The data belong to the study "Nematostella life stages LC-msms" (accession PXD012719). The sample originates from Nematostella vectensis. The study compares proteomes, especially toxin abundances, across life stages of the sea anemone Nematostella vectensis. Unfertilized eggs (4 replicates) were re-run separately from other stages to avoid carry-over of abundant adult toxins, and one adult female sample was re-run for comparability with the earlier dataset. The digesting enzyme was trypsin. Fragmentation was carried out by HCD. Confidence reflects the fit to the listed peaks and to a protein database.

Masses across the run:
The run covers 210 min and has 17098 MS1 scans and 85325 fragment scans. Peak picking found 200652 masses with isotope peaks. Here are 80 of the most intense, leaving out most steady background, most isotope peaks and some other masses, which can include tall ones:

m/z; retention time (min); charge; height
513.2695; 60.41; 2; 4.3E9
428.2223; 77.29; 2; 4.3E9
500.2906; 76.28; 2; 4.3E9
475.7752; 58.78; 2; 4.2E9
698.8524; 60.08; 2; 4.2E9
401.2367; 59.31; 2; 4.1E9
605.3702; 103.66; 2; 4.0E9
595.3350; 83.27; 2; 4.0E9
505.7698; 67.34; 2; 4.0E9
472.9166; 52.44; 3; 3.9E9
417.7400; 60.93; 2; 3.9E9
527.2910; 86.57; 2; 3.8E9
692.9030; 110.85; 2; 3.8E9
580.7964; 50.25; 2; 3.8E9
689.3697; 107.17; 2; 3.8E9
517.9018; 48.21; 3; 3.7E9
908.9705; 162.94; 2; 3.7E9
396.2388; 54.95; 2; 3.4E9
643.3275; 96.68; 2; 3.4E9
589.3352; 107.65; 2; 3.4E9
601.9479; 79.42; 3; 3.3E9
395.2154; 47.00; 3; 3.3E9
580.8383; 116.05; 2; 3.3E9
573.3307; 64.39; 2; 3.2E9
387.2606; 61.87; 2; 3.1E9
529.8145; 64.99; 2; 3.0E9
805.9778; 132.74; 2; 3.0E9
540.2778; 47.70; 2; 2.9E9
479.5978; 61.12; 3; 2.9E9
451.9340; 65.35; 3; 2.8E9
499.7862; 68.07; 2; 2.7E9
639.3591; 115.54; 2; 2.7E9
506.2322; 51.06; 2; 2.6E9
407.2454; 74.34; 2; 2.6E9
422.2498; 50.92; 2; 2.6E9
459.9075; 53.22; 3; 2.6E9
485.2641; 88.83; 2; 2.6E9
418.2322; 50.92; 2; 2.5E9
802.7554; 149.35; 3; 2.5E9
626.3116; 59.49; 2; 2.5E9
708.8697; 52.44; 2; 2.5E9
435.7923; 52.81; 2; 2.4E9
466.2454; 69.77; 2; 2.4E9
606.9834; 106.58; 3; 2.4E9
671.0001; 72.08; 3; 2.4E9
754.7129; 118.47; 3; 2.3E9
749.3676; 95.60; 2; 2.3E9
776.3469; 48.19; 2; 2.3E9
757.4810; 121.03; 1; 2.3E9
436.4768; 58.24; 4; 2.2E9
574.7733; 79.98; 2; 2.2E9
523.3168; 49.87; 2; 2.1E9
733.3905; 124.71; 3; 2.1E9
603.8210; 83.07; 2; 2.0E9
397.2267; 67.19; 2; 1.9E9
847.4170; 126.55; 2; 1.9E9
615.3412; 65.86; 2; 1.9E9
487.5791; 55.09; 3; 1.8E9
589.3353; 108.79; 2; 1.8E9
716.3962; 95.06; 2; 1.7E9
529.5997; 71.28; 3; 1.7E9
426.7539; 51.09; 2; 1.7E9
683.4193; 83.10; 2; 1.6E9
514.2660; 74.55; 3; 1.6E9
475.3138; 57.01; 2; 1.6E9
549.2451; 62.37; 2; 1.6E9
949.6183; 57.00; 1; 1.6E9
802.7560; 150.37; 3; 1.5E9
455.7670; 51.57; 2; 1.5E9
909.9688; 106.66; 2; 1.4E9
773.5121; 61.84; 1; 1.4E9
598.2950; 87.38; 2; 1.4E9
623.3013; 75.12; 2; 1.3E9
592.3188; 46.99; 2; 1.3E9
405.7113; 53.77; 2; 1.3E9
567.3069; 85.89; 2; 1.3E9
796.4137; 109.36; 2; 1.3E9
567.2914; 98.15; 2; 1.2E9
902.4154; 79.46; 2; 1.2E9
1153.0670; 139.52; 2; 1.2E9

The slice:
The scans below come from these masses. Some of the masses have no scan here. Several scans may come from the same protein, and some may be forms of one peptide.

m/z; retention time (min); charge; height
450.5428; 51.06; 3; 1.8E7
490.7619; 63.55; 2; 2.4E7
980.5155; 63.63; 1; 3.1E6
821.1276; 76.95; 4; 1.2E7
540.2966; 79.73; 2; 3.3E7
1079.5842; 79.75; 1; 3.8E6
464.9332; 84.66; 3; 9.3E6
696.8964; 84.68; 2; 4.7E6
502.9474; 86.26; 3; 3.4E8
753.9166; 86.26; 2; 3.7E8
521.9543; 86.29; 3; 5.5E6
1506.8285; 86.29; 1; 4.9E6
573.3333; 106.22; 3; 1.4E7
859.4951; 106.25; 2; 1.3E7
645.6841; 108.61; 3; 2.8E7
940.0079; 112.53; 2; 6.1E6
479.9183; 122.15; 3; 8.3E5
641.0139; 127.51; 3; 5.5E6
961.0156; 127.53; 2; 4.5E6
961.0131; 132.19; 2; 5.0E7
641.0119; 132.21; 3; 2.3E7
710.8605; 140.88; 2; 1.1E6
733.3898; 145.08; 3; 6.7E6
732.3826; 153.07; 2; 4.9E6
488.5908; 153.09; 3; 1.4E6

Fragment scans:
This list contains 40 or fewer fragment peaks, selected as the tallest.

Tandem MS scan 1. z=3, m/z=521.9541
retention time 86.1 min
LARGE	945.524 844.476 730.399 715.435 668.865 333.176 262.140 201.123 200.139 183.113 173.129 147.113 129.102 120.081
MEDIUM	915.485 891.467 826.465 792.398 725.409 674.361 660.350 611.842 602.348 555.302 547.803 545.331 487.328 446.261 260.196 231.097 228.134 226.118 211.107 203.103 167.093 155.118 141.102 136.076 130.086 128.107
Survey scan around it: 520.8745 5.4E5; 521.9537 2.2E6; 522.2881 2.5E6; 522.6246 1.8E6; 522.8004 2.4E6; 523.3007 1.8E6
Peptide matches:
1) NINIHQLE[+57.0215]VLADK: 0.25
2) NINIH[+57.0215]QLEVLADK: 0.15
Annotation (best match):
129.102 → y1-H2O
130.086 → y1-NH3
147.113 → y1
167.093 → y3 2+
200.139 → a2
211.107 → b2-NH3
228.134 → b2
262.140 → y2
333.176 → y3
446.261 → y4
545.331 → y5
555.302 → y9 2+
611.842 → y10 2+
660.350 → y11-NH3 2+
668.865 → y11 2+
725.409 → y12 2+
826.465 → y7-H2O
844.476 → y7

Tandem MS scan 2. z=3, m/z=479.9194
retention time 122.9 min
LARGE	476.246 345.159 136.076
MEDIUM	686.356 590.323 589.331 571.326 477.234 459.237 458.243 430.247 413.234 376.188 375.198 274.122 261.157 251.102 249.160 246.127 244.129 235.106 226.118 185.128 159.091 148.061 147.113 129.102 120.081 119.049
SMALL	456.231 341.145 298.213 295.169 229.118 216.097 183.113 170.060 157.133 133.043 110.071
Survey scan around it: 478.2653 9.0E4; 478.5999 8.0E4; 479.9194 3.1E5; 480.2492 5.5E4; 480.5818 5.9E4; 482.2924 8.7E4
Peptide matches:
1) C[+57.0215]LALLDYLTNNK: 0.99
Annotation:
129.102 → y1-H2O
133.043 → a1
136.076 → imm Y
147.113 → y1
157.133 → internal LA-CO
185.128 → internal LA
216.097 → internal TN
229.118 → internal LD
244.129 → y2-NH3
246.127 → a2
261.157 → y2
274.122 → b2
295.169 → y5 2+
298.213 → internal LAL
345.159 → b3
375.198 → y3
430.247 → a4
458.243 → b4
476.246 → y4
571.326 → b5
589.331 → y5
686.356 → b6

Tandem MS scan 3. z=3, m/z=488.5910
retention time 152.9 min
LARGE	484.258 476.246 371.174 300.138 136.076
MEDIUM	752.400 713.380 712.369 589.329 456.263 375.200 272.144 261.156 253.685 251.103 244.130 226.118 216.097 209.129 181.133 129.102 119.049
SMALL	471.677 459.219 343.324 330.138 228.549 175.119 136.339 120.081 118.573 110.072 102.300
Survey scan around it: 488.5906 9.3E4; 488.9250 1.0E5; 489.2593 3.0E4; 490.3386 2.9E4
Relative to scan 2, the neutral mass is about 26.01 Da heavier. Recurring here: that scan's y2, y3, y4 and y5. Shifted by that mass: scan 2's b2 to 300.138, b3 to 371.174, b4 to 484.258, b6 to 712.369.
Peptide matches:
1) [+26.0157]-C[+57.0215]LALLDYLTNNK: 0.90
Annotation:
129.102 → y1-H2O
136.076 → imm Y
216.097 → internal TN
244.130 → y2-NH3
261.156 → y2
272.144 → a2
300.138 → b2
330.138 → internal TNN
371.174 → b3
375.200 → y3
456.263 → a4
459.219 → y4-NH3
476.246 → y4
484.258 → b4
589.329 → y5
712.369 → b6
752.400 → y6

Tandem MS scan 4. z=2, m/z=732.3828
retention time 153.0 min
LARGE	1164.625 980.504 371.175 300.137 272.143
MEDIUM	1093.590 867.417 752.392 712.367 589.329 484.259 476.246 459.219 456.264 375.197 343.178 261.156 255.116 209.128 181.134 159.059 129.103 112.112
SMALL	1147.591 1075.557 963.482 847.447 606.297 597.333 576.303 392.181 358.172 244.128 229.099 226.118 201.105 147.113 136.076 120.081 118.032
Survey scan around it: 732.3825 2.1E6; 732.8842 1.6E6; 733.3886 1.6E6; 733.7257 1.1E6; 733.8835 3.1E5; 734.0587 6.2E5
The same neutral mass as scan 3, at another charge and at about the same time. Recurring here: scan 3's b3, b4, b6, y2, y3, y4, y5 and y6.
Peptide matches:
1) [+26.0157]-C[+57.0215]LALLDYLTNNK: 0.90
Annotation:
129.103 → y1-H2O
136.076 → imm Y
147.113 → y1
159.059 → a1
244.128 → y2-NH3
261.156 → y2
272.143 → a2
300.137 → b2
343.178 → a3
358.172 → y3-NH3
371.175 → b3
375.197 → y3
392.181 → internal LDY
456.264 → a4
459.219 → y4-NH3
476.246 → y4
484.259 → b4
589.329 → y5
712.367 → b6
752.392 → y6
867.417 → y7
963.482 → y8-NH3
980.504 → y8
1093.590 → y9
1147.591 → y10-NH3
1164.625 → y10

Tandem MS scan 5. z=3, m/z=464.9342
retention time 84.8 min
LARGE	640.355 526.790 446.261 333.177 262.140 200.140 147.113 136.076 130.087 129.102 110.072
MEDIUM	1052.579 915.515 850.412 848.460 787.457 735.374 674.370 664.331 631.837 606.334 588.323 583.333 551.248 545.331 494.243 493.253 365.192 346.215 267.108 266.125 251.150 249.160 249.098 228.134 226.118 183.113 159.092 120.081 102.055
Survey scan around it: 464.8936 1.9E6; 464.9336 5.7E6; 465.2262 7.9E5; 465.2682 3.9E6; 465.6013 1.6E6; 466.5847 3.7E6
Peptide matches:
1) INIHQLEVLADK: 0.99
Annotation:
102.055 → imm E
110.072 → imm H
129.102 → y1-H2O
130.087 → y1-NH3
147.113 → y1
200.140 → a2
228.134 → b2
251.150 → internal IH
262.140 → y2
266.125 → internal HQ
333.177 → y3
365.192 → internal NIH
446.261 → y4
493.253 → internal NIHQ
526.790 → y9 2+
545.331 → y5
583.333 → y10 2+
588.323 → b5-H2O
606.334 → b5
631.837 → y11-NH3 2+
640.355 → y11 2+
674.370 → y6
787.457 → y7
848.460 → b7
915.515 → y8
1052.579 → y9

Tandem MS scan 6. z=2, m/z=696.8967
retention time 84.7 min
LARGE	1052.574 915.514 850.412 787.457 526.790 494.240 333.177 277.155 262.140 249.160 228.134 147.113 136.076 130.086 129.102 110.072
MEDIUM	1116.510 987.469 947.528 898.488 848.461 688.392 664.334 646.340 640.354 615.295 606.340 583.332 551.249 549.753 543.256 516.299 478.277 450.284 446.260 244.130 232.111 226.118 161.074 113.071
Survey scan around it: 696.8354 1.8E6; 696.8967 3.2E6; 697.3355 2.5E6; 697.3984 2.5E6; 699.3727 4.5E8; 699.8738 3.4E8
The same neutral mass as scan 5, in a different charge state and at about the same time. Shared peaks include scan 5's y3, y4, y7, y8, y9, y9 2+, y10 2+ and y11 2+.
Peptide matches:
1) INIHQLEVLADK: 0.99
Annotation:
110.072 → imm H
129.102 → y1-H2O
130.086 → y1-NH3
147.113 → y1
228.134 → b2
244.130 → y2-H2O
262.140 → y2
333.177 → y3
446.260 → y4
450.284 → a4
478.277 → b4
526.790 → y9 2+
583.332 → y10 2+
606.340 → b5
640.354 → y11 2+
787.457 → y7
848.461 → b7
898.488 → y8-NH3
915.514 → y8
947.528 → b8
1052.574 → y9

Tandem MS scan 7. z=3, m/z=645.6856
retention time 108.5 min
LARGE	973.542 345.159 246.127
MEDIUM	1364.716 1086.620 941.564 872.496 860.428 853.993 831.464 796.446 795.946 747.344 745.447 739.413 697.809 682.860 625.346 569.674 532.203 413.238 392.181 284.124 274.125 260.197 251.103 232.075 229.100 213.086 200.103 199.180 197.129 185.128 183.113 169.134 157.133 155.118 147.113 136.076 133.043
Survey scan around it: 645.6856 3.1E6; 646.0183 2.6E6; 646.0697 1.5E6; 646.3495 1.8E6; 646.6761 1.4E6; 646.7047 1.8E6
Compared with scan 2, this peptide measures about 497.30 Da heavier. Shared peaks include that scan's b2, b3 and y1. Shifted by that mass: that scan's y3 to 872.496 (y7 here), y4 to 973.542 (y8 here), y5 to 1086.620 (y9 here).
Peptide matches:
1) C[+57.0215]LALLDYLTNNK[+57.0215]AQLK: 0.70
Annotation:
133.043 → a1
136.076 → imm Y
147.113 → y1
157.133 → internal LA-CO
185.128 → internal LA
200.103 → internal AQ
246.127 → a2
260.197 → y2
274.125 → b2
345.159 → b3
392.181 → internal LDY
413.238 → internal ALLD
625.346 → y10 2+
682.860 → y11 2+
795.946 → y13 2+
796.446 → y13 2+ 13C
831.464 → y14 2+
872.496 → y7
973.542 → y8
1086.620 → y9
1364.716 → y11

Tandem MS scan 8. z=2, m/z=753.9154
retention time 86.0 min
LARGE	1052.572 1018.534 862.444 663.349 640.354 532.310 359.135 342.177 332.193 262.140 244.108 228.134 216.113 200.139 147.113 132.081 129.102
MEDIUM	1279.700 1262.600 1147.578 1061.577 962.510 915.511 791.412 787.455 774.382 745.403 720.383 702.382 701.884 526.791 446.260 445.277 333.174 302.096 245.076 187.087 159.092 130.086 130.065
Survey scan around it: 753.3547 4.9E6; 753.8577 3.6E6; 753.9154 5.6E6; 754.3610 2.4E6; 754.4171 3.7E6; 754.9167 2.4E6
Relative to scan 5, the neutral mass is about 114.04 Da heavier. The peaks in common include that scan's y2, y3, y4, y7, y8, y9, y9 2+ and y11 2+. Moved by the same mass: that scan's b2 to 342.177 (b3 here), b5 to 720.383 (b6 here), b7 to 962.510 (b8 here).
Peptide matches:
1) NINIHQLEVLADK: 0.99
Annotation:
129.102 → y1-H2O
130.086 → y1-NH3
147.113 → y1
200.139 → a2
228.134 → b2
262.140 → y2
333.174 → y3
342.177 → b3
446.260 → y4
526.791 → y9 2+
640.354 → y11 2+
720.383 → b6
745.403 → prec-NH3 2+
787.455 → y7
915.511 → y8
962.510 → b8
1052.572 → y9
1061.577 → b9
1279.700 → y11

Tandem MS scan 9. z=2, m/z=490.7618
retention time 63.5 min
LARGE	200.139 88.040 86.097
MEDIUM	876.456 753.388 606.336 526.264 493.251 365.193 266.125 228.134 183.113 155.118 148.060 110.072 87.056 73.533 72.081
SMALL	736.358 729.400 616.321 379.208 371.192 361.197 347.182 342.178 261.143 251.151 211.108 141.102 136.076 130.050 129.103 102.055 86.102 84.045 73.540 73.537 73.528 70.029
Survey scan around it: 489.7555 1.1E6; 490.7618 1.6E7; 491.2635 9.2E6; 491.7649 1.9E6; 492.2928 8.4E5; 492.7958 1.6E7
Compared with scan 8, this peptide measures about 526.31 Da lighter. Shared peaks include scan 8's b2 and b3. Moved by the same mass: scan 8's y7 to 261.143 (y2 here), y9 to 526.264 (y4 here), y11 to 753.388 (y6 here).
Peptide matches:
1) NINIHQLE: 0.98
Annotation:
84.045 → imm E-H2O
86.097 → imm L/I
87.056 → a1
102.055 → imm E
110.072 → imm H
130.050 → y1-H2O
148.060 → y1
200.139 → a2
211.108 → b2-NH3
228.134 → b2
251.151 → internal IH
261.143 → y2
266.125 → internal HQ
342.178 → b3
365.193 → internal NIH
371.192 → y3-H2O
379.208 → internal IHQ
493.251 → internal NIHQ
526.264 → y4
736.358 → y6-NH3
753.388 → y6

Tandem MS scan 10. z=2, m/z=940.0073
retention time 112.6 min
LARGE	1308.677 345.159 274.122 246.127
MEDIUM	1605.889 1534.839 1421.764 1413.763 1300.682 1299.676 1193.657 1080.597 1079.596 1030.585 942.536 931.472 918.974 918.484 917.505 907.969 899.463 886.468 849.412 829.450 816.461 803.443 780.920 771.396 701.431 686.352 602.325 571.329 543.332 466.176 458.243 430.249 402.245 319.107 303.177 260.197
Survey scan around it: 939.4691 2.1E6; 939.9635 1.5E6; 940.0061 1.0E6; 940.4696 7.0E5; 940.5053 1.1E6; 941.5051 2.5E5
Relative to scan 2, the neutral mass is about 441.26 Da heavier. Recurring here: scan 2's b2, b3, b4, b5 and b6. Shifted by that mass: that scan's y3 to 816.461 (y7 here), y4 to 917.505 (y8 here), y5 to 1030.585 (y9 here).
Peptide matches:
1) C[+57.0215]LALLDYLTN[+0.9840]NKAQLK: 0.95
Annotation:
246.127 → a2
260.197 → y2
274.122 → b2
345.159 → b3
430.249 → a4
458.243 → b4
543.332 → a5
571.329 → b5
686.352 → b6
701.431 → y6
803.443 → y14 2+
816.461 → y7
849.412 → b7
917.505 → y8
1030.585 → y9
1193.657 → y10
1308.677 → y11
1421.764 → y12
1534.839 → y13
1605.889 → y14

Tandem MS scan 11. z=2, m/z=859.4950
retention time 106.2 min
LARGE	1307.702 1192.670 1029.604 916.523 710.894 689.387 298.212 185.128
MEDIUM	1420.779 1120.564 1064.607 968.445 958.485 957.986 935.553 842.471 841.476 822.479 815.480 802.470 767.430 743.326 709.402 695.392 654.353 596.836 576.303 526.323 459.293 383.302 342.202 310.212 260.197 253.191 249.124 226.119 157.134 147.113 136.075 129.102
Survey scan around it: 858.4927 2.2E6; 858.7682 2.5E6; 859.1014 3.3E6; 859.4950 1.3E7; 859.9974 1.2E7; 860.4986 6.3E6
Peptide matches:
1) LALLDYLTNNKAQLK: 0.99
Annotation:
129.102 → y1-H2O
136.075 → imm Y
147.113 → y1
157.134 → a2
185.128 → b2
260.197 → y2
298.212 → b3
342.202 → internal LLD
459.293 → y4
526.323 → b5
596.836 → y10 2+
654.353 → y11 2+
689.387 → b6
710.894 → y12 2+
767.430 → y13 2+
802.470 → b7
815.480 → y7
916.523 → y8
1029.604 → y9
1192.670 → y10
1307.702 → y11
1420.779 → y12

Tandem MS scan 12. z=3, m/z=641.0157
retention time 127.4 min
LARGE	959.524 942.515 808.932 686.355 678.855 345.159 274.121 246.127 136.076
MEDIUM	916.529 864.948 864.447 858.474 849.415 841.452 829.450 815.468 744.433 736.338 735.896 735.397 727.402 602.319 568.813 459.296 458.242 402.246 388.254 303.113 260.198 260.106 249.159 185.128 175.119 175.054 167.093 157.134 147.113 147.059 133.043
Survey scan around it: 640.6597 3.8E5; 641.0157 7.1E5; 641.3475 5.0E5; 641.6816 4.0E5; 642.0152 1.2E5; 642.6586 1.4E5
Against scan 10, the neutral mass is about 42.03 Da heavier. Recurring here: that scan's b2, b3, b4, b6, b7 and y2. Shifted by that mass: scan 10's y7 to 858.474, y8 to 959.524.
Peptide matches:
1) C[+57.0215]LALLDYLTNNK[+43.0058]AQLK: 0.90
Annotation:
133.043 → a1
136.076 → imm Y
147.113 → y1
157.134 → internal LA-CO
185.128 → internal LA
246.127 → a2
260.198 → y2
274.121 → b2
345.159 → b3
388.254 → y3
458.242 → b4
459.296 → y4
686.355 → b6
727.402 → y6-NH3
744.433 → y6
841.452 → y7-NH3
849.415 → b7
858.474 → y7
959.524 → y8

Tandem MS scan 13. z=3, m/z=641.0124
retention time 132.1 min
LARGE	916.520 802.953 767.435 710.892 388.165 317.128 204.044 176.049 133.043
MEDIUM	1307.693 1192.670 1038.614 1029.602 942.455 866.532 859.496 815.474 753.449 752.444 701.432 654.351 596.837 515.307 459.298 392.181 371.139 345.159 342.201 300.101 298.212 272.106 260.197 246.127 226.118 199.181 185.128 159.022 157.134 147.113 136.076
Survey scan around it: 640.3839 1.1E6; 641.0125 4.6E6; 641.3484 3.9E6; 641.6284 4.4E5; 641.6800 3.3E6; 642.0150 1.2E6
Compared with scan 11, the neutral mass is about 203.04 Da heavier. Recurring here: scan 11's y8, y9, y10, y10 2+, y11, y11 2+, y12 2+ and y13 2+. Moved by the same mass: that scan's b2 to 388.165 (b3 here).
Peptide matches:
1) [+43.0058]-C[+57.0215]LALLDYLTNNKAQLK: 0.90
Annotation:
133.043 → imm C(cam)
136.076 → imm Y
147.113 → y1
157.134 → internal LA-CO
176.049 → a1
185.128 → internal LA
204.044 → b1
260.197 → y2
298.212 → internal LAL
317.128 → b2
342.201 → internal LLD
388.165 → b3
392.181 → internal LDY
515.307 → y9 2+
596.837 → y10 2+
654.351 → y11 2+
701.432 → y6
710.892 → y12 2+
767.435 → y13 2+
802.953 → y14 2+
815.474 → y7
859.496 → y15 2+
916.520 → y8
1029.602 → y9
1192.670 → y10
1307.693 → y11

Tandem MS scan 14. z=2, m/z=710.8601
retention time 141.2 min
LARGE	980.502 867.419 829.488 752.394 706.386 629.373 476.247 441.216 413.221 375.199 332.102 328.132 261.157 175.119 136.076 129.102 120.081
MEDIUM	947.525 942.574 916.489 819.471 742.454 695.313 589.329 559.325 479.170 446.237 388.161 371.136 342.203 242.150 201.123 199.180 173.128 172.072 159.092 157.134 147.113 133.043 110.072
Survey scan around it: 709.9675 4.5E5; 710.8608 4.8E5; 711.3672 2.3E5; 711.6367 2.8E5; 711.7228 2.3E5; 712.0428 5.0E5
Compared with scan 2, the neutral mass is about 17.03 Da lighter. Recurring here: scan 2's y1, y2, y3, y4 and y5. Moved by the same mass: that scan's b3 to 328.132, b4 to 441.216.
Peptide matches:
1) C[+39.9949]LALLDYLTNNK: 0.70
Annotation:
129.102 → y1-H2O
136.076 → imm Y
147.113 → y1
261.157 → y2
328.132 → b3
342.203 → internal LLD
375.199 → y3
413.221 → a4
441.216 → b4
476.247 → y4
589.329 → y5
752.394 → y6
867.419 → y7
980.502 → y8

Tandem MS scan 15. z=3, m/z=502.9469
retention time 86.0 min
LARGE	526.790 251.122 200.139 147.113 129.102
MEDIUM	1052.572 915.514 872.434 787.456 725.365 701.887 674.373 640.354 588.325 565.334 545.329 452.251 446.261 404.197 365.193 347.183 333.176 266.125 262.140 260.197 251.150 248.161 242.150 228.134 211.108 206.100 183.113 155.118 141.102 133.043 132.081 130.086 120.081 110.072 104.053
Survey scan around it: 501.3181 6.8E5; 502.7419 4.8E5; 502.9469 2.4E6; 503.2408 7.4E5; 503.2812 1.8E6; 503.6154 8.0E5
The same neutral mass as scan 8, at another charge and at about the same time. The peaks in common include that scan's y2, y3, y4, y7, y8, y9, y9 2+ and y11 2+.
Peptide matches:
1) NINIHQLEVLADK: 0.99
Annotation:
110.072 → imm H
129.102 → y1-H2O
130.086 → y1-NH3
147.113 → y1
200.139 → a2
211.108 → b2-NH3
228.134 → b2
242.150 → internal QL
251.150 → internal IH
262.140 → y2
266.125 → internal HQ
333.176 → y3
365.193 → internal NIH
446.261 → y4
526.790 → y9 2+
545.329 → y5
640.354 → y11 2+
674.373 → y6
787.456 → y7
915.514 → y8
1052.572 → y9

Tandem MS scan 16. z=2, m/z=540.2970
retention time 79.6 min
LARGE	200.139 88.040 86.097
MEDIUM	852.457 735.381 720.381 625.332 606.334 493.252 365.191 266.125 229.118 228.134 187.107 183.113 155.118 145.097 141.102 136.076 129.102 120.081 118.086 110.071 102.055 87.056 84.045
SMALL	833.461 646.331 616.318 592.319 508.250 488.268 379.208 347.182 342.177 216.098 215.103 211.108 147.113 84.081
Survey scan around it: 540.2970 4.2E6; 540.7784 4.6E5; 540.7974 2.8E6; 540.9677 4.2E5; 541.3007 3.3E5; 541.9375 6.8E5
Relative to scan 9, this peptide measures about 99.07 Da heavier. The peaks in common include that scan's b2 and b3. Moved by the same mass: that scan's y4 to 625.332 (y5 here), y6 to 852.457 (y7 here).
Peptide matches:
1) NINIHQLEV: 0.99
Annotation:
84.045 → imm E-H2O
86.097 → imm L/I
87.056 → a1
102.055 → imm E
110.071 → imm H
118.086 → y1
200.139 → a2
211.108 → b2-NH3
228.134 → b2
229.118 → y2-H2O
266.125 → internal HQ
342.177 → b3
365.191 → internal NIH
379.208 → internal IHQ
488.268 → y4
493.252 → internal NIHQ
508.250 → internal HQLE
592.319 → b5
625.332 → y5
720.381 → b6
833.461 → b7
852.457 → y7

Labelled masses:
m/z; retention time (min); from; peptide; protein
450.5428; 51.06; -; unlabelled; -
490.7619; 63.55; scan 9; NINIHQLE; Vitellogenin (A7S177)
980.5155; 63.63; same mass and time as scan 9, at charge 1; NINIHQLE; Vitellogenin (A7S177)
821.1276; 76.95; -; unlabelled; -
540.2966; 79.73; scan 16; NINIHQLEV; Vitellogenin (A7S177)
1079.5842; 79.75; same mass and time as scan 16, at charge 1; NINIHQLEV; Vitellogenin (A7S177)
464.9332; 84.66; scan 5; INIHQLEVLADK; Vitellogenin (A7S177)
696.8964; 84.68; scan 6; INIHQLEVLADK; Vitellogenin (A7S177)
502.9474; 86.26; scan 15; NINIHQLEVLADK; Vitellogenin (A7S177)
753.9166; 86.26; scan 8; NINIHQLEVLADK; Vitellogenin (A7S177)
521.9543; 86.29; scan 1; NINIHQLE[+57.0215]VLADK (only a guess); Vitellogenin (A7S177), if the peptide is right
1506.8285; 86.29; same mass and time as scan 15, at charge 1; NINIHQLEVLADK; Vitellogenin (A7S177)
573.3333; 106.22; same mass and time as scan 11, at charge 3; LALLDYLTNNKAQLK; Vitellogenin (A7S177)
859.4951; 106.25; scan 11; LALLDYLTNNKAQLK; Vitellogenin (A7S177)
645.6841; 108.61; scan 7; C[+57.0215]LALLDYLTNNK[+57.0215]AQLK (uncertain); Vitellogenin (A7S177), if the peptide is right
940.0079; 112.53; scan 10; C[+57.0215]LALLDYLTN[+0.9840]NKAQLK; Vitellogenin (A7S177)
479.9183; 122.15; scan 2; C[+57.0215]LALLDYLTNNK; Vitellogenin (A7S177)
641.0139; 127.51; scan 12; C[+57.0215]LALLDYLTNNK[+43.0058]AQLK; Vitellogenin (A7S177)
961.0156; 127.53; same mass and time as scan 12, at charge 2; C[+57.0215]LALLDYLTNNK[+43.0058]AQLK; Vitellogenin (A7S177)
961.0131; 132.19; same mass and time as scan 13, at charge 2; [+43.0058]-C[+57.0215]LALLDYLTNNKAQLK; Vitellogenin (A7S177)
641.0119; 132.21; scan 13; [+43.0058]-C[+57.0215]LALLDYLTNNKAQLK; Vitellogenin (A7S177)
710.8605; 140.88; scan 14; C[+39.9949]LALLDYLTNNK (uncertain); Vitellogenin (A7S177), if the peptide is right
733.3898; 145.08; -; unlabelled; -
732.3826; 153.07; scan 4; [+26.0157]-C[+57.0215]LALLDYLTNNK; Vitellogenin (A7S177)
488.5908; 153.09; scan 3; [+26.0157]-C[+57.0215]LALLDYLTNNK; Vitellogenin (A7S177)

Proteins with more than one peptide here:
- Scans 2, 3, 4, 5, 6, 8, 9, 10, 11, 12, 13, 15 and 16: 7 peptides of Vitellogenin (NEMVEDRAFT_v1g205229, A7S177). These scans cover residues 48-63 and 143-155 of its 1488 residues. Scans 1, 7 and 14 may belong here too.